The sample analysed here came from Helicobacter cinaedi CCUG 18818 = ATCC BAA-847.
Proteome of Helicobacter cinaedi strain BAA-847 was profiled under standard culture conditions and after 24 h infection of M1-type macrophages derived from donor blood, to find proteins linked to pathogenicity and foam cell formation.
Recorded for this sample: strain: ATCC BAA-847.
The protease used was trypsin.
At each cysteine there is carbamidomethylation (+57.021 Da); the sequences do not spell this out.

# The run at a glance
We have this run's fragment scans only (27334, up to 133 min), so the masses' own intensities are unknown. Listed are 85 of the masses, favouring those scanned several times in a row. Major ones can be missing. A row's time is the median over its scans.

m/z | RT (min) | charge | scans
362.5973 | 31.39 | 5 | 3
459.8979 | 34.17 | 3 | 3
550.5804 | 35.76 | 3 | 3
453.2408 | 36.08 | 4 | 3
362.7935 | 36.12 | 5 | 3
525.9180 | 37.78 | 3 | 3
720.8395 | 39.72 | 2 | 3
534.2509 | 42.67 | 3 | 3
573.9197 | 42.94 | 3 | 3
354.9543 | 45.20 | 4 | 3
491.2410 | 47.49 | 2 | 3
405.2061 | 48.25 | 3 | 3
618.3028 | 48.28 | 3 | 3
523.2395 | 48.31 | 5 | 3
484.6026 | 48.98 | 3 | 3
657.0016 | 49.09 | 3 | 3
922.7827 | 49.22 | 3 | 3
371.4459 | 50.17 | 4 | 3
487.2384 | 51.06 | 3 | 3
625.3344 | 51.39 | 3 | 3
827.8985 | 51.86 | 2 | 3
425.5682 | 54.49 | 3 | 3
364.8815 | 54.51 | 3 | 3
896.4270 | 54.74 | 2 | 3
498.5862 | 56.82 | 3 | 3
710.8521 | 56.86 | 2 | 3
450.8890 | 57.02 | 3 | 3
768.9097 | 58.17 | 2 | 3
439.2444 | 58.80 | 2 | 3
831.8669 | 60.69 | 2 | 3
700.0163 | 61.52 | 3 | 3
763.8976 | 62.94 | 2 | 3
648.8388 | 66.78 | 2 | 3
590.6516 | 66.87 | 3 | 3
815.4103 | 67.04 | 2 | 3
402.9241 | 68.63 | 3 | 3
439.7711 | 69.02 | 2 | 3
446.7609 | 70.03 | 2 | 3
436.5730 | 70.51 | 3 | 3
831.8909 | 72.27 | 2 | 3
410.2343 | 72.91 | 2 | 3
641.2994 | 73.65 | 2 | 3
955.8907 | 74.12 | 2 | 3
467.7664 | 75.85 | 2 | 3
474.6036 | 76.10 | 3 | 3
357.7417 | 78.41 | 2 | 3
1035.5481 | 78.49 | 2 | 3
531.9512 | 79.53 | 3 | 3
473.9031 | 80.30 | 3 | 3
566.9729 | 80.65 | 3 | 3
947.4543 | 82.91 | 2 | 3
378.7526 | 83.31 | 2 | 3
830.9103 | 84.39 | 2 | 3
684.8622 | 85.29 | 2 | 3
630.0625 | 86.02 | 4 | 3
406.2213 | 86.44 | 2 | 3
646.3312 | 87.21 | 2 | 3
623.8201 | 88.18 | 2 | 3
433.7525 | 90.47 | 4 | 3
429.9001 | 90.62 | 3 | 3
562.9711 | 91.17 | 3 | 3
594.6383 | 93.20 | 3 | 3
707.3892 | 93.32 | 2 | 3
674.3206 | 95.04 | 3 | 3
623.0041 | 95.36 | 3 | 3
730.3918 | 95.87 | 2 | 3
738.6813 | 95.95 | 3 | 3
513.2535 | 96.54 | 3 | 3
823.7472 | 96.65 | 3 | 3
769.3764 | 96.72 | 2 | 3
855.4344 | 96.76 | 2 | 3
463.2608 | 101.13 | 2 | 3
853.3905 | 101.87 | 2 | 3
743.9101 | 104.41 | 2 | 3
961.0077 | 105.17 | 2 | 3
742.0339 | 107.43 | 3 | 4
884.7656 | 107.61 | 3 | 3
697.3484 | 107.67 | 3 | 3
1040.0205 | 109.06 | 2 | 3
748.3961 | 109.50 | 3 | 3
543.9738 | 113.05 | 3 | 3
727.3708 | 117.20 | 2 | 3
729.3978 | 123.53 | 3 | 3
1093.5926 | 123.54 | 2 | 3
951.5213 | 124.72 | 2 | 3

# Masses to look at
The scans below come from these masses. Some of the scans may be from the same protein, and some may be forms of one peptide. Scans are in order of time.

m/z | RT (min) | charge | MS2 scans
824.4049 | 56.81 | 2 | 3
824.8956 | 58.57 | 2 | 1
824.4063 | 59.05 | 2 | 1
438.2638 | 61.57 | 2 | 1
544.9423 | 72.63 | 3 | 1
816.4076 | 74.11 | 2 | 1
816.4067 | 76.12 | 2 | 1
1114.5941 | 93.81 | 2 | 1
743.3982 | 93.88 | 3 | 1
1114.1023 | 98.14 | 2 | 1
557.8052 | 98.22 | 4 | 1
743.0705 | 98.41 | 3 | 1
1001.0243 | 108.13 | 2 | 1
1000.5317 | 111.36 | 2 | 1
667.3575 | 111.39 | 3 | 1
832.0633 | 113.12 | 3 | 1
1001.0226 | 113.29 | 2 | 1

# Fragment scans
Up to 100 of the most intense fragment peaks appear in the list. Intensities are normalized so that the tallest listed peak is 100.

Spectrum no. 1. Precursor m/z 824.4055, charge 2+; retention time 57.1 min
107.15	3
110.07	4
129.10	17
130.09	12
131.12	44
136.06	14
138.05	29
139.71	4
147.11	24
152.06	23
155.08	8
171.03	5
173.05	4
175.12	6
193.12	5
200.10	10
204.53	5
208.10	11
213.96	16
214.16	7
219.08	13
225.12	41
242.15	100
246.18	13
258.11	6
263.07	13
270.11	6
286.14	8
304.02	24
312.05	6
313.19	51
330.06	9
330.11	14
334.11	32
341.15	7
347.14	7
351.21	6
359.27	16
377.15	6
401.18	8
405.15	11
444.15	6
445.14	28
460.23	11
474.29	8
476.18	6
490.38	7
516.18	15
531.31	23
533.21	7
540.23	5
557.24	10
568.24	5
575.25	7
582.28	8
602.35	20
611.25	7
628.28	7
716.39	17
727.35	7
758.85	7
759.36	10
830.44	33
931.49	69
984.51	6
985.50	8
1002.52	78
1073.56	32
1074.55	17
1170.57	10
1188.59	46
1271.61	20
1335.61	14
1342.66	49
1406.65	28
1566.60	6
Best match: IQAM[Oxidation]DAATNNAGDLVK, 99%
Source protein: ATP synthase gamma chain (atpG, A0AAI8QGD5)
Interpreted peaks: 147.11 -> y_1, 246.18 -> y_2, 359.27 -> y_3, 474.29 -> y_4, 531.31 -> y_5, 602.35 -> y_6, 716.39 -> y_7, 830.44 -> y_8, 931.49 -> y_9, 1002.52 -> y_10, 1073.56 -> y_11, 1188.59 -> y_12, 1335.61 -> y_13, 1406.65 -> y_14, 242.15 -> b_2, 313.19 -> b_3, 460.23 -> b_4, 575.25 -> b_5, 129.10 -> y_1-H2O, 130.09 -> y_1-NH3, 984.51 -> y_10-H2O, 985.50 -> y_10-NH3, 1170.57 -> y_12-H2O, 1342.66 -> y_14-CH4SO, 758.85 -> y_15-H2O^2, 759.36 -> y_15-NH3^2, 225.12 -> b_2-NH3, 557.24 -> b_5-H2O, 628.28 -> b_6-H2O, 214.16 -> a_2, 200.10 -> QA internal, 219.08 -> AM[Oxidation] internal, 258.11 -> DAA internal, 263.07 -> M[Oxidation]D internal, 286.14 -> GDL internal, 334.11 -> AM[Oxidation]D internal, 347.14 -> QAM[Oxidation] internal, 401.18 -> ATNN internal, 405.15 -> AM[Oxidation]DA internal

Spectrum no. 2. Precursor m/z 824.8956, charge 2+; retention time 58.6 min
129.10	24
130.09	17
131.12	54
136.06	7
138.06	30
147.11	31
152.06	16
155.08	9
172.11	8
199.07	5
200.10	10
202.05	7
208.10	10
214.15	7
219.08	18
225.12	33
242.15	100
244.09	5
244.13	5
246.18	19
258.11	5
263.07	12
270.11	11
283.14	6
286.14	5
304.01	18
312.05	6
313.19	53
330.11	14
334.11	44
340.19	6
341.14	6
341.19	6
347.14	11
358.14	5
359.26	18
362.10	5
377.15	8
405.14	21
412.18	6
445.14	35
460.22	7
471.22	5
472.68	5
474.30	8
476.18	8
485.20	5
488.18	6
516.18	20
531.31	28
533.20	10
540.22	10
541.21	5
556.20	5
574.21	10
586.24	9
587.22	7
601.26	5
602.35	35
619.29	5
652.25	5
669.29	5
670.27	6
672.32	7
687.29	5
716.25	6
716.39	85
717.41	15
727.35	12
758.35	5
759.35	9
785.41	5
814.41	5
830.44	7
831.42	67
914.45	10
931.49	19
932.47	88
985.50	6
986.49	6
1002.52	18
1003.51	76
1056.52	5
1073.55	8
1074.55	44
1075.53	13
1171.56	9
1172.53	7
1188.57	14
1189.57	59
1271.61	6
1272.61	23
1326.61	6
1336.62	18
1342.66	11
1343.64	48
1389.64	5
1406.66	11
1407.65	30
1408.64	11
Compared with scan 1, this peptide measures about 0.98 Da heavier. Recurring here: scan 1's b_4, y_1, y_2, y_3, y_4, y_5, y_6 and y_7. Shifted by that mass: that scan's y_8 to 831.42, y_9 to 932.47, y_10 to 1003.51, y_11 to 1074.55, y_12 to 1189.57.
Best match: IQAM[Oxidation]DAATN[Deamidated]NAGDLVK, 95%
Source protein: ATP synthase gamma chain (atpG, A0AAI8QGD5)
Interpreted peaks: 147.11 -> y_1, 246.18 -> y_2, 359.26 -> y_3, 474.30 -> y_4, 531.31 -> y_5, 602.35 -> y_6, 716.39 -> y_7, 831.42 -> y_8, 932.47 -> y_9, 1003.51 -> y_10, 1074.55 -> y_11, 1189.57 -> y_12, 1336.62 -> y_13, 1407.65 -> y_14, 242.15 -> b_2, 313.19 -> b_3, 460.22 -> b_4, 129.10 -> y_1-H2O, 130.09 -> y_1-NH3, 814.41 -> y_8-NH3, 914.45 -> y_9-H2O, 985.50 -> y_10-H2O, 986.49 -> y_10-NH3, 1171.56 -> y_12-H2O, 1172.53 -> y_12-NH3, 1272.61 -> y_13-CH4SO, 1343.64 -> y_14-CH4SO, 1389.64 -> y_14-H2O, 759.35 -> y_15-H2O^2, 225.12 -> b_2-NH3, 214.15 -> a_2, 172.11 -> QA-CO internal, 200.10 -> QA internal, 219.08 -> AM[Oxidation] internal, 244.09 -> AGD internal, 258.11 -> DAA internal, 263.07 -> M[Oxidation]D internal, 286.14 -> GDL internal, 334.11 -> AM[Oxidation]D internal, 347.14 -> QAM[Oxidation] internal, 358.14 -> N[Deamidated]NAG internal, 405.14 -> AM[Oxidation]DA internal

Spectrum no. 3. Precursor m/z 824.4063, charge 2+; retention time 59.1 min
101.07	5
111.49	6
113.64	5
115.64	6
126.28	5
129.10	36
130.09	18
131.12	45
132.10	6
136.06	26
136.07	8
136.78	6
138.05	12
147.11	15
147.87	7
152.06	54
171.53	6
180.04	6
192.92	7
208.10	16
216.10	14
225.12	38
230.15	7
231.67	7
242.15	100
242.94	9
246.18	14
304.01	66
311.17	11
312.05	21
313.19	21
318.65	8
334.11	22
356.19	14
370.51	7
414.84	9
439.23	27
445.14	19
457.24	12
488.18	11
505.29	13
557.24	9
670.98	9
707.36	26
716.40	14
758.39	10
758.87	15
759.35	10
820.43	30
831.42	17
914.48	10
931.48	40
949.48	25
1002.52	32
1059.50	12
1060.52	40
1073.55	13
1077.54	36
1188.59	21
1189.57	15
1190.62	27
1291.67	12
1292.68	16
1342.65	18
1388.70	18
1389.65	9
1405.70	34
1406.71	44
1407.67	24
The same precursor as scan 1, but 2 min later. Recurring here: that scan's b_3, y_1, y_2, y_7, y_9, y_10, y_11 and y_12.
Best match: IQAM[Oxidation]DAATNNAGDLVK, 99%
Source protein: ATP synthase gamma chain (atpG, A0AAI8QGD5)
Interpreted peaks: 147.11 -> y_1, 246.18 -> y_2, 716.40 -> y_7, 931.48 -> y_9, 1002.52 -> y_10, 1073.55 -> y_11, 1188.59 -> y_12, 242.15 -> b_2, 313.19 -> b_3, 129.10 -> y_1-H2O, 130.09 -> y_1-NH3, 457.24 -> y_9-H2O^2, 1342.65 -> y_14-CH4SO, 759.35 -> y_15-NH3^2, 225.12 -> b_2-NH3, 557.24 -> b_5-H2O, 334.11 -> AM[Oxidation]D internal, 101.07 -> immonium Q

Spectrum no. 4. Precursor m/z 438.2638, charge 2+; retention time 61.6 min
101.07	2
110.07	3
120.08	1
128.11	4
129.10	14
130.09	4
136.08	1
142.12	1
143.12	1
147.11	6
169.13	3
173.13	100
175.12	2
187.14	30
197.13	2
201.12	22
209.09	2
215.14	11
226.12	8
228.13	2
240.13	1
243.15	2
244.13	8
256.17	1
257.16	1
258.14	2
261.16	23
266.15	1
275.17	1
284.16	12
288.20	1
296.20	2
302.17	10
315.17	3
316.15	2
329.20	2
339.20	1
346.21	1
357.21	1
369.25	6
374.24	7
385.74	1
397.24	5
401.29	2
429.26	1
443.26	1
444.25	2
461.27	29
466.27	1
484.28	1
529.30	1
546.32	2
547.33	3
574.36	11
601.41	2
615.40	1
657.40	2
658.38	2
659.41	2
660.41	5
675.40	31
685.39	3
Best match: SLTISLNK, 99%
Source protein: ATP synthase gamma chain (atpG, A0AAI8QGD5)
Interpreted peaks: 147.11 -> y_1, 261.16 -> y_2, 374.24 -> y_3, 461.27 -> y_4, 574.36 -> y_5, 675.40 -> y_6, 201.12 -> b_2, 302.17 -> b_3, 129.10 -> y_1-H2O, 130.09 -> y_1-NH3, 243.15 -> y_2-H2O, 244.13 -> y_2-NH3, 357.21 -> y_3-NH3, 443.26 -> y_4-H2O, 444.25 -> y_4-NH3, 657.40 -> y_6-H2O, 329.20 -> y_6-H2O^2, 385.74 -> y_7-H2O^2, 284.16 -> b_3-H2O, 397.24 -> b_4-H2O, 484.28 -> b_5-H2O, 173.13 -> a_2, 429.26 -> precursor-H2O^2, 187.14 -> LT-CO internal, 197.13 -> LT-H2O internal, 215.14 -> LT internal, 228.13 -> LN internal, 315.17 -> SLN internal

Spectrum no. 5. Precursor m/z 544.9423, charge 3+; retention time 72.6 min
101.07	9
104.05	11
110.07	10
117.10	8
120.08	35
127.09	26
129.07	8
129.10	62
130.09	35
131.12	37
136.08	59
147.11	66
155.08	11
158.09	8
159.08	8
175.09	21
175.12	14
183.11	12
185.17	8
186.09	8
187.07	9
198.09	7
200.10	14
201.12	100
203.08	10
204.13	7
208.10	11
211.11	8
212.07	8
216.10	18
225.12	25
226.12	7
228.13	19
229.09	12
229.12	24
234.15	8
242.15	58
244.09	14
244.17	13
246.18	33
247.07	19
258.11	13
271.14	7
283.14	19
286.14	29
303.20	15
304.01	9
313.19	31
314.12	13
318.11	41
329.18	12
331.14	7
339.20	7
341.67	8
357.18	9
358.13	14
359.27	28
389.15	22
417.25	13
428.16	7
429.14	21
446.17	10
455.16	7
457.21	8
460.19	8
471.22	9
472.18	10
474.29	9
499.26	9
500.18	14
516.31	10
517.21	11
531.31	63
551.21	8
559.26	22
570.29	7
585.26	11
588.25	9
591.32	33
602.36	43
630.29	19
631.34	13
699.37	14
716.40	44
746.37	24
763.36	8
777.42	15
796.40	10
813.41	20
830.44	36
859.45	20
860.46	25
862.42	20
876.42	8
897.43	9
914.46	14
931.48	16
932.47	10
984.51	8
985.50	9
Best match: IQAMDAATNNAGDLVK with an M+1 precursor, 99%
Source protein: ATP synthase gamma chain (atpG, A0AAI8QGD5)
Interpreted peaks: 147.11 -> y_1, 246.18 -> y_2, 359.27 -> y_3, 474.29 -> y_4, 531.31 -> y_5, 602.36 -> y_6, 716.40 -> y_7, 830.44 -> y_8, 931.48 -> y_9, 242.15 -> b_2, 313.19 -> b_3, 559.26 -> b_5, 630.29 -> b_6, 129.10 -> y_1-H2O, 130.09 -> y_1-NH3, 699.37 -> y_7-NH3, 813.41 -> y_8-NH3, 914.46 -> y_9-NH3, 984.51 -> y_10-H2O, 985.50 -> y_10-NH3, 225.12 -> b_2-NH3, 244.09 -> AGD internal, 258.11 -> DAA internal, 286.14 -> GDL internal, 318.11 -> AMD internal, 331.14 -> QAM internal, 357.18 -> AGDL internal, 358.13 -> NAGD internal, 389.15 -> AMDA internal, 446.17 -> QAMD internal, 101.07 -> immonium Q, 104.05 -> immonium M

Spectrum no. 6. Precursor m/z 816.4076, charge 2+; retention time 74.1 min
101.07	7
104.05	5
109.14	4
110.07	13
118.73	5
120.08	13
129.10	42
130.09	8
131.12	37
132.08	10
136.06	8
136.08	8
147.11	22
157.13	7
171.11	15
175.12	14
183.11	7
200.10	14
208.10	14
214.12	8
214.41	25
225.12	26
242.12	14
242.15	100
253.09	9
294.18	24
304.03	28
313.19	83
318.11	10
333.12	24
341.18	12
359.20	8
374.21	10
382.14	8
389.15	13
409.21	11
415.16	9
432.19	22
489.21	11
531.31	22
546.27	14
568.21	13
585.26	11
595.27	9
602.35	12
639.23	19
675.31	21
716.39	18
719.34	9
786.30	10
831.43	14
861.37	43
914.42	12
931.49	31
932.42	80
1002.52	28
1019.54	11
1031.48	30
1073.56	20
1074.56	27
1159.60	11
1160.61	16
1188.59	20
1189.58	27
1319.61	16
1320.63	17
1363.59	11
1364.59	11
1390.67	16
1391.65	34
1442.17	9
Against scan 1, this peptide measures about 16.00 Da lighter. Shared peaks include scan 1's y_1, y_5, y_6, y_7, y_9, y_10, y_11 and y_12. Moved by the same mass: that scan's y_13 to 1319.61, y_14 to 1390.67.
Best match: IQAMDAATNNAGDLVK, 99%
Source protein: ATP synthase gamma chain (atpG, A0AAI8QGD5)
Interpreted peaks: 147.11 -> y_1, 531.31 -> y_5, 602.35 -> y_6, 716.39 -> y_7, 931.49 -> y_9, 1002.52 -> y_10, 1073.56 -> y_11, 1188.59 -> y_12, 1319.61 -> y_13, 1390.67 -> y_14, 242.15 -> b_2, 313.19 -> b_3, 129.10 -> y_1-H2O, 130.09 -> y_1-NH3, 225.12 -> b_2-NH3, 318.11 -> AMD internal, 389.15 -> AMDA internal, 101.07 -> immonium Q, 104.05 -> immonium M, 1074.56 -> y_11 M+1

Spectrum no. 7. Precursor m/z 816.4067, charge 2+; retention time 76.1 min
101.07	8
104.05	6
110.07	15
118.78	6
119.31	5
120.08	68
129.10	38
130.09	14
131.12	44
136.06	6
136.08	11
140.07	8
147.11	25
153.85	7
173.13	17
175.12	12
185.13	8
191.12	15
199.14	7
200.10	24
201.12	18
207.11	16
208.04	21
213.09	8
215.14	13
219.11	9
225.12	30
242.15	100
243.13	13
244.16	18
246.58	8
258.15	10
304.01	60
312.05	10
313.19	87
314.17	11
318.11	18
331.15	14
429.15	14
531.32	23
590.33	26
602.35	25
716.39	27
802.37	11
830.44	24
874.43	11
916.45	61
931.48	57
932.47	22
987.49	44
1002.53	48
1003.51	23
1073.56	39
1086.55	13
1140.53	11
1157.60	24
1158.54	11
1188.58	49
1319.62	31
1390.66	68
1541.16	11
The same precursor as scan 6, but 2 min later. The peaks in common include scan 6's y_6, y_7, y_9, y_10, y_11, y_12, y_13 and y_14.
Best match: IQAMDAATNNAGDLVK, 99%
Source protein: ATP synthase gamma chain (atpG, A0AAI8QGD5)
Interpreted peaks: 147.11 -> y_1, 531.32 -> y_5, 602.35 -> y_6, 716.39 -> y_7, 830.44 -> y_8, 931.48 -> y_9, 1002.53 -> y_10, 1073.56 -> y_11, 1188.58 -> y_12, 1319.62 -> y_13, 1390.66 -> y_14, 242.15 -> b_2, 313.19 -> b_3, 802.37 -> b_8, 1158.54 -> b_12, 129.10 -> y_1-H2O, 130.09 -> y_1-NH3, 225.12 -> b_2-NH3, 200.10 -> QA internal, 318.11 -> AMD internal, 331.15 -> QAM internal, 101.07 -> immonium Q, 104.05 -> immonium M

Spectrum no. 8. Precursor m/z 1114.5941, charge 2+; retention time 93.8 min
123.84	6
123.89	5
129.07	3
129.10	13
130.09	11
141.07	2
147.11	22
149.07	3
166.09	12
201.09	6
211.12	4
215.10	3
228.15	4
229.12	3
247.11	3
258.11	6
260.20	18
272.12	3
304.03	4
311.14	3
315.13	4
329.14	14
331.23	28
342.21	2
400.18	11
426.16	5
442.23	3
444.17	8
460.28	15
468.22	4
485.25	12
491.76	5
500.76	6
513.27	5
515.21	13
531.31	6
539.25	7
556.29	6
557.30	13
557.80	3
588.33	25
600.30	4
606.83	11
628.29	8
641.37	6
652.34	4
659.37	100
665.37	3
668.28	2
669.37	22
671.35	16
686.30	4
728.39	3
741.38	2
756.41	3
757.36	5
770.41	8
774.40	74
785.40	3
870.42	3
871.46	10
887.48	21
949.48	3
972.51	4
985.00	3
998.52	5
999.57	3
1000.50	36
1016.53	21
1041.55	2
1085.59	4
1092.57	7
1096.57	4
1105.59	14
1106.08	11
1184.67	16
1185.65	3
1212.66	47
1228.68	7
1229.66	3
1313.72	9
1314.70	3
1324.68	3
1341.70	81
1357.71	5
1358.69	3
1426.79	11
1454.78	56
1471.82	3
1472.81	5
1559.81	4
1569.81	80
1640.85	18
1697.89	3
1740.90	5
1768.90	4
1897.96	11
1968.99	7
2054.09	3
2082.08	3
Best match: ARQEAITTELVEIN[Deamidated]AGAEAIK, 99%
Source protein: ATP synthase gamma chain (atpG, A0AAI8QGD5)
Interpreted peaks: 147.11 -> y_1, 260.20 -> y_2, 331.23 -> y_3, 460.28 -> y_4, 531.31 -> y_5, 588.33 -> y_6, 659.37 -> y_7, 774.40 -> y_8, 887.48 -> y_9, 1016.53 -> y_10, 1228.68 -> y_12, 1559.81 -> y_15, 228.15 -> b_2, 485.25 -> b_4, 556.29 -> b_5, 669.37 -> b_6, 770.41 -> b_7, 871.46 -> b_8, 1000.50 -> b_9, 557.30 -> b_10^2, 1212.66 -> b_11, 606.83 -> b_11^2, 1341.70 -> b_12, 671.35 -> b_12^2, 1454.78 -> b_13, 1569.81 -> b_14, 1640.85 -> b_15, 1768.90 -> b_17, 1897.96 -> b_18, 949.48 -> b_18^2, 1968.99 -> b_19, 985.00 -> b_19^2, 2082.08 -> b_20, 129.10 -> y_1-H2O, 130.09 -> y_1-NH3, 998.52 -> y_10-H2O, 211.12 -> b_2-NH3, 468.22 -> b_4-NH3, 652.34 -> b_6-NH3, 1096.57 -> b_10-NH3, 1324.68 -> b_12-NH3, 641.37 -> a_6, 972.51 -> a_9, 1184.67 -> a_11, 1426.79 -> a_13, 1740.90 -> a_17, 2054.09 -> a_20, 1105.59 -> precursor-H2O^2, 1106.08 -> precursor-NH3^2, 129.07 -> AG internal, 201.09 -> EA internal, 229.12 -> VE internal, 258.11 -> QE internal, 272.12 -> AEA internal, 311.14 -> QEA-H2O internal, 315.13 -> N[Deamidated]AGA internal, 329.14 -> QEA internal, 342.21 -> ELV internal

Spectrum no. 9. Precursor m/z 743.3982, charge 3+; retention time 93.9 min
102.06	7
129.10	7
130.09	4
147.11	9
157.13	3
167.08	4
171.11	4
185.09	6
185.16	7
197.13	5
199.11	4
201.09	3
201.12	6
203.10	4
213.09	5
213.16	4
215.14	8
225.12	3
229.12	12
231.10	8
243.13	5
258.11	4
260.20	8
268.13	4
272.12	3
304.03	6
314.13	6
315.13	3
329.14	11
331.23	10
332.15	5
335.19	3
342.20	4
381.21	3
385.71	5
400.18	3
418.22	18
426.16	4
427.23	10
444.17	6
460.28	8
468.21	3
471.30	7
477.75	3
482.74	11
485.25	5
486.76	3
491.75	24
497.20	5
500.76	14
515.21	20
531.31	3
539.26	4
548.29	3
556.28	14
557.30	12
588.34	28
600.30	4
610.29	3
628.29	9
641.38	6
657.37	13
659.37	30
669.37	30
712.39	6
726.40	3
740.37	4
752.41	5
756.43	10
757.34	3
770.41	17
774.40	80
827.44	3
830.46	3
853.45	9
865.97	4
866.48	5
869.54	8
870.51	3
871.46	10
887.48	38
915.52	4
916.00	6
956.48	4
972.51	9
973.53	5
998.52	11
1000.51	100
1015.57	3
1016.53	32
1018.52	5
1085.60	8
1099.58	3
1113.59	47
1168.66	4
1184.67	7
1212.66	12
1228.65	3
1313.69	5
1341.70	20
The same neutral mass as scan 8, at another charge and at about the same time. Shared peaks include that scan's y_3, y_4, y_5, y_6, y_7, y_8, y_9 and y_10.
Best match: ARQEAITTELVEIN[Deamidated]AGAEAIK, 99%
Source protein: ATP synthase gamma chain (atpG, A0AAI8QGD5)
Interpreted peaks: 147.11 -> y_1, 260.20 -> y_2, 331.23 -> y_3, 460.28 -> y_4, 531.31 -> y_5, 588.34 -> y_6, 659.37 -> y_7, 774.40 -> y_8, 887.48 -> y_9, 1016.53 -> y_10, 485.25 -> b_4, 556.28 -> b_5, 669.37 -> b_6, 335.19 -> b_6^2, 770.41 -> b_7, 385.71 -> b_7^2, 871.46 -> b_8, 1000.51 -> b_9, 500.76 -> b_9^2, 1113.59 -> b_10, 557.30 -> b_10^2, 1212.66 -> b_11, 1341.70 -> b_12, 129.10 -> y_1-H2O, 130.09 -> y_1-NH3, 998.52 -> y_10-H2O, 539.26 -> b_5-NH3, 752.41 -> b_7-H2O, 853.45 -> b_8-H2O, 427.23 -> b_8-H2O^2, 491.75 -> b_9-H2O^2, 548.29 -> b_10-H2O^2, 641.38 -> a_6, 972.51 -> a_9, 1085.60 -> a_10, 1184.67 -> a_11, 185.09 -> TT-H2O internal, 185.16 -> LV-CO internal, 197.13 -> IT-H2O internal, 201.09 -> EA internal, 201.12 -> VE-CO internal, 203.10 -> TT internal, 213.09 -> TE-H2O internal, 213.16 -> LV internal, 215.14 -> IT internal, 225.12 -> EL-H2O internal, 229.12 -> VE internal, 231.10 -> TE internal, 243.13 -> EL internal, 258.11 -> QE internal, 272.12 -> AEA internal, 314.13 -> TTE-H2O internal, 315.13 -> N[Deamidated]AGA internal, 329.14 -> QEA internal, 332.15 -> TTE internal, 342.20 -> ELV internal, 102.06 -> immonium E

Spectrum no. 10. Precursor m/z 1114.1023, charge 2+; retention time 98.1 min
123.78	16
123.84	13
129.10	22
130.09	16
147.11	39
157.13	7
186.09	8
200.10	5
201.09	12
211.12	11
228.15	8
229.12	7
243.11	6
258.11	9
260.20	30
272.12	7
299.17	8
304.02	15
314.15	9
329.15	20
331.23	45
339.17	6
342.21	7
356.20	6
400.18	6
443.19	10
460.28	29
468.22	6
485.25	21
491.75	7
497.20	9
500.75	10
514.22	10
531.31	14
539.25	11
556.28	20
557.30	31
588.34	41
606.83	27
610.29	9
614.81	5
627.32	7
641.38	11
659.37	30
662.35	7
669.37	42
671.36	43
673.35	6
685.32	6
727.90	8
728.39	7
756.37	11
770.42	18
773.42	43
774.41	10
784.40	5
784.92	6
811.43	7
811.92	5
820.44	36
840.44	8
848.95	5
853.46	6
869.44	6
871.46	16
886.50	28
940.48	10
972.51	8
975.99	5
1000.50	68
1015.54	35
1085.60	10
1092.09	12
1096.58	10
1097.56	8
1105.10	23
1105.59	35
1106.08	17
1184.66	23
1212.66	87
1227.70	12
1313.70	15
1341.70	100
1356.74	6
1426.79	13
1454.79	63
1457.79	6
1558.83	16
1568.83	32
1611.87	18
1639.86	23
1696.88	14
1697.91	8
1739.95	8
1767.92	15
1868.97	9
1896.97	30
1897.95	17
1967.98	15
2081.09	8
Compared with scan 9, this peptide measures about 0.98 Da lighter. Shared peaks include that scan's b_12, y_1, y_2, y_3, y_4, y_5, y_6 and y_7. Shifted by that mass: that scan's y_8 to 773.42, y_9 to 886.50, y_10 to 1015.54.
Best match: ARQEAITTELVEINAGAEAIK, 99%
Source protein: ATP synthase gamma chain (atpG, A0AAI8QGD5)
Interpreted peaks: 147.11 -> y_1, 260.20 -> y_2, 331.23 -> y_3, 460.28 -> y_4, 531.31 -> y_5, 588.34 -> y_6, 659.37 -> y_7, 773.42 -> y_8, 886.50 -> y_9, 1015.54 -> y_10, 1227.70 -> y_12, 1356.74 -> y_13, 1457.79 -> y_14, 1558.83 -> y_15, 228.15 -> b_2, 356.20 -> b_3, 485.25 -> b_4, 556.28 -> b_5, 669.37 -> b_6, 770.42 -> b_7, 871.46 -> b_8, 1000.50 -> b_9, 557.30 -> b_10^2, 1212.66 -> b_11, 606.83 -> b_11^2, 1341.70 -> b_12, 671.36 -> b_12^2, 1454.79 -> b_13, 727.90 -> b_13^2, 1568.83 -> b_14, 784.92 -> b_14^2, 1639.86 -> b_15, 820.44 -> b_15^2, 1696.88 -> b_16, 848.95 -> b_16^2, 1767.92 -> b_17, 1896.97 -> b_18, 2081.09 -> b_20, 129.10 -> y_1-H2O, 130.09 -> y_1-NH3, 211.12 -> b_2-NH3, 468.22 -> b_4-NH3, 539.25 -> b_5-NH3, 853.46 -> b_8-H2O, 662.35 -> b_12-H2O^2, 811.43 -> b_15-H2O^2, 811.92 -> b_15-NH3^2, 840.44 -> b_16-NH3^2, 940.48 -> b_18-NH3^2, 975.99 -> b_19-NH3^2, 972.51 -> a_9, 1184.66 -> a_11, 1426.79 -> a_13, 1611.87 -> a_15, 1868.97 -> a_18, 1105.10 -> precursor-H2O^2, 1105.59 -> precursor-NH3^2, 186.09 -> NA internal, 200.10 -> AGA internal, 201.09 -> EA internal, 229.12 -> VE internal, 243.11 -> NAG internal, 258.11 -> QE internal, 272.12 -> AEA internal, 299.17 -> INA internal, 314.15 -> NAGA internal, 329.15 -> QEA internal, 342.21 -> ELV internal

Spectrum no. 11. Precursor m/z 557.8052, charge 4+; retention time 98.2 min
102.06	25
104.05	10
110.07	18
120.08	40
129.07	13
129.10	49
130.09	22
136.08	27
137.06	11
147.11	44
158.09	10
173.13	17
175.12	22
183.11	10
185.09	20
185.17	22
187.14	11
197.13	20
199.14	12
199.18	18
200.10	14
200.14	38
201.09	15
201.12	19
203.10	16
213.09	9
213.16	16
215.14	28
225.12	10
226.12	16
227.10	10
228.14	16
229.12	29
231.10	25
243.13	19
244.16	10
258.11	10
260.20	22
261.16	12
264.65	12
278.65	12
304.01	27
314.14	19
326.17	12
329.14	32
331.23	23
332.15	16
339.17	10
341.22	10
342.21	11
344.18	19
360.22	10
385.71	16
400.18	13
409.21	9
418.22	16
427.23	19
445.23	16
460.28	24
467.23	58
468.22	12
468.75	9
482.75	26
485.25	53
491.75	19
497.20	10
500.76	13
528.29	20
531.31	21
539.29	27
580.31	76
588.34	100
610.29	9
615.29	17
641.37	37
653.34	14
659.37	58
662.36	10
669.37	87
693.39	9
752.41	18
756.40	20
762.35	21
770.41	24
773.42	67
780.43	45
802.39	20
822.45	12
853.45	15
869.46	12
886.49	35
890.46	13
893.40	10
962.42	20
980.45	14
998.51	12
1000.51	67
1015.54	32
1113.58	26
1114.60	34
Best match: ARQEAITTELVEINAGAEAIK with an M+1 precursor, 99%
Source protein: ATP synthase gamma chain (atpG, A0AAI8QGD5)
Interpreted peaks: 147.11 -> y_1, 260.20 -> y_2, 331.23 -> y_3, 460.28 -> y_4, 531.31 -> y_5, 588.34 -> y_6, 659.37 -> y_7, 773.42 -> y_8, 886.49 -> y_9, 1015.54 -> y_10, 1114.60 -> y_11, 485.25 -> b_4, 278.65 -> b_5^2, 669.37 -> b_6, 770.41 -> b_7, 385.71 -> b_7^2, 1000.51 -> b_9, 500.76 -> b_9^2, 1113.58 -> b_10, 129.10 -> y_1-H2O, 130.09 -> y_1-NH3, 756.40 -> y_8-NH3, 869.46 -> y_9-NH3, 998.51 -> y_10-NH3, 468.22 -> b_4-NH3, 752.41 -> b_7-H2O, 853.45 -> b_8-H2O, 427.23 -> b_8-H2O^2, 491.75 -> b_9-H2O^2, 662.36 -> b_12-H2O^2, 641.37 -> a_6, 129.07 -> AG internal, 185.09 -> TT-H2O internal, 185.17 -> LV-CO internal, 187.14 -> IT-CO internal, 197.13 -> IT-H2O internal, 200.10 -> AGA internal, 200.14 -> IN-CO internal, 201.09 -> EA internal, 201.12 -> VE-CO internal, 203.10 -> TT internal, 213.09 -> TE-H2O internal, 213.16 -> LV internal, 215.14 -> IT internal, 225.12 -> EL-H2O internal, 228.14 -> IN internal, 229.12 -> VE internal, 231.10 -> TE internal, 243.13 -> EL internal, 258.11 -> QE internal, 314.14 -> TTE-H2O internal, 326.17 -> TEL-H2O internal, 329.14 -> QEA internal, 332.15 -> TTE internal, 342.21 -> ELV internal, 344.18 -> TEL internal, 445.23 -> ITTE internal, 102.06 -> immonium E

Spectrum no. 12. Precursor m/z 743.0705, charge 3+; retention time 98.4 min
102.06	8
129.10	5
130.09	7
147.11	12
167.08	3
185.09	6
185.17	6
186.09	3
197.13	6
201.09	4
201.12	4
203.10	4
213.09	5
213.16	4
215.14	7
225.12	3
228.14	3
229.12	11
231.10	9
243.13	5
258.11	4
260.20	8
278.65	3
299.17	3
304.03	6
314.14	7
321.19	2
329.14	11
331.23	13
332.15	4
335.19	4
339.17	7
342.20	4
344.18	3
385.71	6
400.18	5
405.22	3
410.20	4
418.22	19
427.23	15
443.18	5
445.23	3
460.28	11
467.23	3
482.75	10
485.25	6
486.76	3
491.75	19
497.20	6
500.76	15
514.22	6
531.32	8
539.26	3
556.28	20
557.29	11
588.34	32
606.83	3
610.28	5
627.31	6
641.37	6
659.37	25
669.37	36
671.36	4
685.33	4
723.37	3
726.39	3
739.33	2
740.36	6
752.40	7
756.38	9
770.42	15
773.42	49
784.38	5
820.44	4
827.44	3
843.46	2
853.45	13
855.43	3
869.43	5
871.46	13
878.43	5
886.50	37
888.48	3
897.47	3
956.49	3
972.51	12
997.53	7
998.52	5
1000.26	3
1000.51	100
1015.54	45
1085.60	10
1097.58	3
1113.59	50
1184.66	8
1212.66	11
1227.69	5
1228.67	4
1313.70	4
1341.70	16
The same neutral mass as scan 10, at another charge and at about the same time. Recurring here: that scan's y_4, y_5, y_6, y_7, y_8, y_9, y_10 and y_12.
Best match: ARQEAITTELVEINAGAEAIK, 99%
Source protein: ATP synthase gamma chain (atpG, A0AAI8QGD5)
Interpreted peaks: 147.11 -> y_1, 260.20 -> y_2, 331.23 -> y_3, 460.28 -> y_4, 531.32 -> y_5, 588.34 -> y_6, 659.37 -> y_7, 773.42 -> y_8, 886.50 -> y_9, 1015.54 -> y_10, 1227.69 -> y_12, 485.25 -> b_4, 556.28 -> b_5, 278.65 -> b_5^2, 669.37 -> b_6, 335.19 -> b_6^2, 770.42 -> b_7, 385.71 -> b_7^2, 871.46 -> b_8, 1000.51 -> b_9, 500.76 -> b_9^2, 1113.59 -> b_10, 557.29 -> b_10^2, 1212.66 -> b_11, 606.83 -> b_11^2, 1341.70 -> b_12, 820.44 -> b_15^2, 129.10 -> y_1-H2O, 130.09 -> y_1-NH3, 997.53 -> y_10-H2O, 998.52 -> y_10-NH3, 1097.58 -> y_11-NH3, 539.26 -> b_5-NH3, 752.40 -> b_7-H2O, 853.45 -> b_8-H2O, 427.23 -> b_8-H2O^2, 491.75 -> b_9-H2O^2, 641.37 -> a_6, 843.46 -> a_8, 972.51 -> a_9, 1085.60 -> a_10, 1184.66 -> a_11, 1313.70 -> a_12, 185.09 -> TT-H2O internal, 185.17 -> LV-CO internal, 186.09 -> NA internal, 197.13 -> IT-H2O internal, 201.09 -> EA internal, 201.12 -> VE-CO internal, 203.10 -> TT internal, 213.09 -> TE-H2O internal, 213.16 -> LV internal, 215.14 -> IT internal, 225.12 -> EL-H2O internal, 228.14 -> IN internal, 229.12 -> VE internal, 231.10 -> TE internal, 243.13 -> EL internal, 258.11 -> QE internal, 299.17 -> INA internal, 329.14 -> QEA internal, 332.15 -> TTE internal, 342.20 -> ELV internal, 344.18 -> TEL internal, 445.23 -> ITTE internal, 102.06 -> immonium E

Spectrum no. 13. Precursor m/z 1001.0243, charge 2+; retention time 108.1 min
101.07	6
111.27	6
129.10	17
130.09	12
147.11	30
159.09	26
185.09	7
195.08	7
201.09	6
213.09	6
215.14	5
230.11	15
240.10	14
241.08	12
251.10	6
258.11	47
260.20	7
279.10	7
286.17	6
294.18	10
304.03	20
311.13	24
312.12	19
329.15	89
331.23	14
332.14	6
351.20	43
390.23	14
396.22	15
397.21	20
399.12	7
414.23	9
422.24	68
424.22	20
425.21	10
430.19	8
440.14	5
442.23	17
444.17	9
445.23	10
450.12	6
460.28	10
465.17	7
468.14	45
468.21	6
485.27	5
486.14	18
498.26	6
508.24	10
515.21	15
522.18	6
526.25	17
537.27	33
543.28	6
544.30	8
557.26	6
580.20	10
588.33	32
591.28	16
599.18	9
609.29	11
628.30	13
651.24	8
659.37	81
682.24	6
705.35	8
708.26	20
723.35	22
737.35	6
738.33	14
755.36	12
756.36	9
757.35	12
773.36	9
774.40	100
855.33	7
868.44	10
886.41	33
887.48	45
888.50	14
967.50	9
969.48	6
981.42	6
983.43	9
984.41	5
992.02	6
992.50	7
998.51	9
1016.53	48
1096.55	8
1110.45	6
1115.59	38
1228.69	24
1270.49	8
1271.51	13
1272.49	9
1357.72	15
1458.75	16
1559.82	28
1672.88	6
Relative to scan 9, this peptide measures about 227.14 Da lighter. Shared peaks include that scan's y_2, y_3, y_4, y_6, y_7, y_8, y_9 and y_10. Shifted by that mass: scan 9's b_4 to 258.11 (b_2 here), b_5 to 329.15 (b_3 here), b_6 to 442.23 (b_4 here), b_7 to 543.28 (b_5 here), b_9 to 773.36 (b_7 here).
Best match: QEAITTELVEIN[Deamidated]AGAEAIK, 99%
Source protein: ATP synthase gamma chain (atpG, A0AAI8QGD5)
Interpreted peaks: 147.11 -> y_1, 260.20 -> y_2, 331.23 -> y_3, 460.28 -> y_4, 588.33 -> y_6, 659.37 -> y_7, 774.40 -> y_8, 887.48 -> y_9, 1016.53 -> y_10, 1115.59 -> y_11, 1228.69 -> y_12, 1357.72 -> y_13, 1559.82 -> y_15, 258.11 -> b_2, 329.15 -> b_3, 442.23 -> b_4, 543.28 -> b_5, 773.36 -> b_7, 129.10 -> y_1-H2O, 130.09 -> y_1-NH3, 998.51 -> y_10-H2O, 240.10 -> b_2-H2O, 241.08 -> b_2-NH3, 311.13 -> b_3-H2O, 312.12 -> b_3-NH3, 424.22 -> b_4-H2O, 425.21 -> b_4-NH3, 526.25 -> b_5-NH3, 755.36 -> b_7-H2O, 868.44 -> b_8-H2O, 967.50 -> b_9-H2O, 1096.55 -> b_10-H2O, 101.07 -> a_1, 230.11 -> a_2, 414.23 -> a_4, 992.02 -> precursor-H2O^2, 992.50 -> precursor-NH3^2, 201.09 -> EA internal, 215.14 -> IT internal, 286.17 -> AIT internal, 332.14 -> TTE internal, 445.23 -> ITTE internal

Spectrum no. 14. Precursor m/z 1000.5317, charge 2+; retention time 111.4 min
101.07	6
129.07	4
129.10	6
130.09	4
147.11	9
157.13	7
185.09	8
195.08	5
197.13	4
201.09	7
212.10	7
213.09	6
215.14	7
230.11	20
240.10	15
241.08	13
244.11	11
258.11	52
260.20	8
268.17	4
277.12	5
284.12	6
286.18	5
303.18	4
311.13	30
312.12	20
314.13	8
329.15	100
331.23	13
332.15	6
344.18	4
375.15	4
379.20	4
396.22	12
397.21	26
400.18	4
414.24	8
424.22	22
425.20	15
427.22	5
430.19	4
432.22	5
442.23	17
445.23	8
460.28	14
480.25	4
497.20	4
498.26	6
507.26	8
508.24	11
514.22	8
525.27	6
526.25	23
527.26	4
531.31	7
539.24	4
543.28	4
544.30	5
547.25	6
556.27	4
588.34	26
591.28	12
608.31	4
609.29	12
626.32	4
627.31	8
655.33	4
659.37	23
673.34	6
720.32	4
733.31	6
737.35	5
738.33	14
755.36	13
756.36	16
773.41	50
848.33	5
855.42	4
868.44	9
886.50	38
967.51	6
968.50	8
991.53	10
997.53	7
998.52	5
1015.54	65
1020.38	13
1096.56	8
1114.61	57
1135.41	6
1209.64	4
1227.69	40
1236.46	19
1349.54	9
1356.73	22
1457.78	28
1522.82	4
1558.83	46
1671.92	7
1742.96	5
Compared with scan 13, the neutral mass is about 0.99 Da lighter. Shared peaks include scan 13's b_4, b_5, y_1, y_2, y_3, y_4, y_6 and y_7. Moved by the same mass: scan 13's y_8 to 773.41, y_9 to 886.50, y_10 to 1015.54, y_11 to 1114.61, y_12 to 1227.69.
Best match: QEAITTELVEINAGAEAIK, 99%
Source protein: ATP synthase gamma chain (atpG, A0AAI8QGD5)
Interpreted peaks: 147.11 -> y_1, 260.20 -> y_2, 331.23 -> y_3, 460.28 -> y_4, 531.31 -> y_5, 588.34 -> y_6, 659.37 -> y_7, 773.41 -> y_8, 886.50 -> y_9, 1015.54 -> y_10, 1114.61 -> y_11, 1227.69 -> y_12, 1356.73 -> y_13, 1457.78 -> y_14, 1558.83 -> y_15, 1671.92 -> y_16, 1742.96 -> y_17, 258.11 -> b_2, 329.15 -> b_3, 442.23 -> b_4, 543.28 -> b_5, 129.10 -> y_1-H2O, 130.09 -> y_1-NH3, 997.53 -> y_10-H2O, 998.52 -> y_10-NH3, 240.10 -> b_2-H2O, 241.08 -> b_2-NH3, 311.13 -> b_3-H2O, 312.12 -> b_3-NH3, 424.22 -> b_4-H2O, 425.20 -> b_4-NH3, 525.27 -> b_5-H2O, 526.25 -> b_5-NH3, 626.32 -> b_6-H2O, 755.36 -> b_7-H2O, 868.44 -> b_8-H2O, 967.51 -> b_9-H2O, 968.50 -> b_9-NH3, 1096.56 -> b_10-H2O, 1209.64 -> b_11-H2O, 101.07 -> a_1, 230.11 -> a_2, 414.24 -> a_4, 991.53 -> precursor-H2O^2, 129.07 -> AG internal, 197.13 -> IT-H2O internal, 201.09 -> EA internal, 215.14 -> IT internal, 268.17 -> AIT-H2O internal, 286.18 -> AIT internal, 314.13 -> TTE-H2O internal, 332.15 -> TTE internal, 344.18 -> TEL internal, 445.23 -> ITTE internal

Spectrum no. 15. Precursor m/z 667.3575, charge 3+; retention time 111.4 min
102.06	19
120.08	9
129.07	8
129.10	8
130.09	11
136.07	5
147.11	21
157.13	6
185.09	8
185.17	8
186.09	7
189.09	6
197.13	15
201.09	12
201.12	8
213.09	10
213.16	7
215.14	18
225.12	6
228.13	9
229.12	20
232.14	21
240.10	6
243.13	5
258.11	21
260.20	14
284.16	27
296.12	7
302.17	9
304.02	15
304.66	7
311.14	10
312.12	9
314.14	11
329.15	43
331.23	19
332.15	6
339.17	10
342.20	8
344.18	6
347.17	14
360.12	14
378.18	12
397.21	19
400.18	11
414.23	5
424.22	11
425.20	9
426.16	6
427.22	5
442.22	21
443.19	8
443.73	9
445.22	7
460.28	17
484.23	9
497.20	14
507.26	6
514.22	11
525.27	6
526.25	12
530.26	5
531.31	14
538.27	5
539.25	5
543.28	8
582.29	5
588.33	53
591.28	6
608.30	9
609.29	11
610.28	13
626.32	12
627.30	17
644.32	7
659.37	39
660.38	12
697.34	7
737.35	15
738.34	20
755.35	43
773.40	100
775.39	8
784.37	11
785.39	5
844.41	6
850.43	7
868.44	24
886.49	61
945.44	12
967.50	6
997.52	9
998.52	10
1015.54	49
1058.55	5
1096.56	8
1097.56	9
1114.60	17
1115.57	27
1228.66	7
The same neutral mass as scan 14, at another charge and at about the same time. The peaks in common include scan 14's y_2, y_3, y_4, y_5, y_6, y_7, y_10 and y_11.
Best match: QEAITTELVEINAGAEAIK, 99%
Source protein: ATP synthase gamma chain (atpG, A0AAI8QGD5)
Interpreted peaks: 147.11 -> y_1, 260.20 -> y_2, 331.23 -> y_3, 460.28 -> y_4, 531.31 -> y_5, 588.33 -> y_6, 659.37 -> y_7, 1015.54 -> y_10, 1114.60 -> y_11, 258.11 -> b_2, 329.15 -> b_3, 442.22 -> b_4, 543.28 -> b_5, 644.32 -> b_6, 129.10 -> y_1-H2O, 130.09 -> y_1-NH3, 997.52 -> y_10-H2O, 998.52 -> y_10-NH3, 240.10 -> b_2-H2O, 311.14 -> b_3-H2O, 312.12 -> b_3-NH3, 424.22 -> b_4-H2O, 425.20 -> b_4-NH3, 525.27 -> b_5-H2O, 526.25 -> b_5-NH3, 627.30 -> b_6-NH3, 755.35 -> b_7-H2O, 868.44 -> b_8-H2O, 967.50 -> b_9-H2O, 1096.56 -> b_10-H2O, 414.23 -> a_4, 129.07 -> AG internal, 185.17 -> LV-CO internal, 186.09 -> NA internal, 197.13 -> IT-H2O internal, 201.09 -> EA internal, 201.12 -> VE-CO internal, 213.16 -> LV internal, 215.14 -> IT internal, 225.12 -> EL-H2O internal, 228.13 -> IN internal, 229.12 -> VE internal, 243.13 -> EL internal, 332.15 -> TTE internal, 342.20 -> ELV internal, 344.18 -> TEL internal, 102.06 -> immonium E, 1097.56 -> b_10-H2O M+1

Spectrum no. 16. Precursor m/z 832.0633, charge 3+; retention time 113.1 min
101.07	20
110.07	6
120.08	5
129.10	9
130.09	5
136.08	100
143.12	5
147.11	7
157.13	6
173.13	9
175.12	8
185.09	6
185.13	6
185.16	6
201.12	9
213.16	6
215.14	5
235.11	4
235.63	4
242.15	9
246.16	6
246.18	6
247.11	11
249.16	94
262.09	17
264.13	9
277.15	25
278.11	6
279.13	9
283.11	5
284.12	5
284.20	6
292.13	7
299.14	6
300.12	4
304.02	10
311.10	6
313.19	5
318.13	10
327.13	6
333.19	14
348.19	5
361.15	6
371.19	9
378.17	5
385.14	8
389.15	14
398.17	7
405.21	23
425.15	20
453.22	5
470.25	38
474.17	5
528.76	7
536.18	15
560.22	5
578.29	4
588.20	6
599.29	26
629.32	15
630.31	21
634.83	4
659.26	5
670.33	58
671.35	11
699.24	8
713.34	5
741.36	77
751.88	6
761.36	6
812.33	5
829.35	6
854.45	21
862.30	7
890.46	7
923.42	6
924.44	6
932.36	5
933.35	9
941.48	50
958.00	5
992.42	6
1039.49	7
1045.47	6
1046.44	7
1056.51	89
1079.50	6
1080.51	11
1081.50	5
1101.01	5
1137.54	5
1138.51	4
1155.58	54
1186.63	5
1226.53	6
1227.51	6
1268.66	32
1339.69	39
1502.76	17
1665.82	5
Best match: YIQYNM[Oxidation]YYALVDSLAAEHSAR, 99%
Source protein: ATP synthase gamma chain (atpG, A0AAI8QGD5)
Interpreted peaks: 175.12 -> y_1, 246.16 -> y_2, 333.19 -> y_3, 470.25 -> y_4, 235.63 -> y_4^2, 599.29 -> y_5, 670.33 -> y_6, 741.36 -> y_7, 371.19 -> y_7^2, 854.45 -> y_8, 941.48 -> y_9, 1056.51 -> y_10, 528.76 -> y_10^2, 1155.58 -> y_11, 578.29 -> y_11^2, 1268.66 -> y_12, 634.83 -> y_12^2, 1339.69 -> y_13, 1502.76 -> y_14, 751.88 -> y_14^2, 1665.82 -> y_15, 277.15 -> b_2, 405.21 -> b_3, 829.35 -> b_6, 992.42 -> b_7, 1226.53 -> b_9, 1081.50 -> b_18^2, 453.22 -> y_4-NH3, 1039.49 -> y_10-NH3, 1101.01 -> y_19-NH3^2, 812.33 -> b_6-NH3, 249.16 -> a_2, 157.13 -> AL-CO internal, 173.13 -> SL-CO internal, 185.13 -> AL internal, 185.16 -> LV-CO internal, 201.12 -> SL internal, 213.16 -> LV internal, 235.11 -> YA internal, 242.15 -> IQ internal, 262.09 -> NM[Oxidation] internal, 264.13 -> QY-CO internal, 278.11 -> YN internal, 283.11 -> M[Oxidation]Y-CO internal, 284.20 -> ALV internal, 292.13 -> QY internal, 299.14 -> YY-CO internal, 311.10 -> M[Oxidation]Y internal, 327.13 -> YY internal, 348.19 -> YAL internal, 398.17 -> YYA internal, 425.15 -> YNM[Oxidation] internal, 474.17 -> M[Oxidation]YY internal, 101.07 -> immonium Q, 110.07 -> immonium H, 136.08 -> immonium Y

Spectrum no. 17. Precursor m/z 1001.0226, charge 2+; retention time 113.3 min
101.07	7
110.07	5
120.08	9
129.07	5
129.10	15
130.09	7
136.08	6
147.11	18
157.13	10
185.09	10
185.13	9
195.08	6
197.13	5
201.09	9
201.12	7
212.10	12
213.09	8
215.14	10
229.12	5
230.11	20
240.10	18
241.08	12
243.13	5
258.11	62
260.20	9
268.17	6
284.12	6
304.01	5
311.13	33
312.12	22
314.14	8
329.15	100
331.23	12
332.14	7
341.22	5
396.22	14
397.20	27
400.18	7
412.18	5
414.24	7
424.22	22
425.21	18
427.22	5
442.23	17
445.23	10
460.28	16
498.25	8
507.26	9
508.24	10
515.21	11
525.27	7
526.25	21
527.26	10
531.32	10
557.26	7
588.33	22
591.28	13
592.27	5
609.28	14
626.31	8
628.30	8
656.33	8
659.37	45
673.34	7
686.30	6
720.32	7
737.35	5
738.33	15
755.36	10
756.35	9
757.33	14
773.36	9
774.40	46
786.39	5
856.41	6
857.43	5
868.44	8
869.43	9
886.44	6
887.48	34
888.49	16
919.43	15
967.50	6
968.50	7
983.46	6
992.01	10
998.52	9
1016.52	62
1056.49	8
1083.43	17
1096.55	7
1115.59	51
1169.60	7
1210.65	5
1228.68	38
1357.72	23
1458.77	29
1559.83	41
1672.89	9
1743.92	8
Same precursor as scan 13, but 5 min later. Recurring here: that scan's y_7, y_8, y_9, y_10, y_11, y_12, y_13 and y_15.
Best match: QEAITTELVEIN[Deamidated]AGAEAIK, 99%
Source protein: ATP synthase gamma chain (atpG, A0AAI8QGD5)
Interpreted peaks: 147.11 -> y_1, 260.20 -> y_2, 331.23 -> y_3, 460.28 -> y_4, 531.32 -> y_5, 588.33 -> y_6, 659.37 -> y_7, 774.40 -> y_8, 887.48 -> y_9, 1016.52 -> y_10, 1115.59 -> y_11, 1228.68 -> y_12, 1357.72 -> y_13, 1458.77 -> y_14, 1559.83 -> y_15, 1672.89 -> y_16, 1743.92 -> y_17, 258.11 -> b_2, 329.15 -> b_3, 442.23 -> b_4, 773.36 -> b_7, 886.44 -> b_8, 129.10 -> y_1-H2O, 130.09 -> y_1-NH3, 998.52 -> y_10-H2O, 1210.65 -> y_12-H2O, 240.10 -> b_2-H2O, 241.08 -> b_2-NH3, 311.13 -> b_3-H2O, 312.12 -> b_3-NH3, 424.22 -> b_4-H2O, 425.21 -> b_4-NH3, 525.27 -> b_5-H2O, 526.25 -> b_5-NH3, 626.31 -> b_6-H2O, 755.36 -> b_7-H2O, 868.44 -> b_8-H2O, 869.43 -> b_8-NH3, 967.50 -> b_9-H2O, 968.50 -> b_9-NH3, 1096.55 -> b_10-H2O, 101.07 -> a_1, 230.11 -> a_2, 414.24 -> a_4, 992.01 -> precursor-H2O^2, 129.07 -> AG internal, 157.13 -> AI-CO internal, 185.13 -> AI internal, 197.13 -> IT-H2O internal, 201.09 -> EA internal, 201.12 -> VE-CO internal, 215.14 -> IT internal, 229.12 -> VE internal, 243.13 -> EL internal, 314.14 -> TTE-H2O internal, 332.14 -> TTE internal, 445.23 -> ITTE internal

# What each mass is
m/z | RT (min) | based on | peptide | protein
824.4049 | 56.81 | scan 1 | IQAM[Oxidation]DAATNNAGDLVK | atpG
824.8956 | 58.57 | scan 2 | IQAM[Oxidation]DAATN[Deamidated]NAGDLVK | atpG
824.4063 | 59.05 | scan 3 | IQAM[Oxidation]DAATNNAGDLVK | atpG
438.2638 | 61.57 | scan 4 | SLTISLNK | atpG
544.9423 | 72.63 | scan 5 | IQAMDAATNNAGDLVK with an M+1 precursor | atpG
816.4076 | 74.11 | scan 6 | IQAMDAATNNAGDLVK | atpG
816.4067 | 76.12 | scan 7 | IQAMDAATNNAGDLVK | atpG
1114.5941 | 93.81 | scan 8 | ARQEAITTELVEIN[Deamidated]AGAEAIK | atpG
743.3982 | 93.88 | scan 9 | ARQEAITTELVEIN[Deamidated]AGAEAIK | atpG
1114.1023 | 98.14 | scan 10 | ARQEAITTELVEINAGAEAIK | atpG
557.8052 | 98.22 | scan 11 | ARQEAITTELVEINAGAEAIK with an M+1 precursor | atpG
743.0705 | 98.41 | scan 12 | ARQEAITTELVEINAGAEAIK | atpG
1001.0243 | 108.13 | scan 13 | QEAITTELVEIN[Deamidated]AGAEAIK | atpG
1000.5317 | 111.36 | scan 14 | QEAITTELVEINAGAEAIK | atpG
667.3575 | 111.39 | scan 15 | QEAITTELVEINAGAEAIK | atpG
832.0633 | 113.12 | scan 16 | YIQYNM[Oxidation]YYALVDSLAAEHSAR | atpG
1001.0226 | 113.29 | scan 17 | QEAITTELVEIN[Deamidated]AGAEAIK | atpG

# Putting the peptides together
- Scans 1, 2, 3, 4, 5, 6, 7, 8, 9, 10, 11, 12, 13, 14, 15, 16 and 17: 5 peptides of ATP synthase gamma chain (atpG, A0AAI8QGD5). These scans cover residues 232-297 of its 297 residues.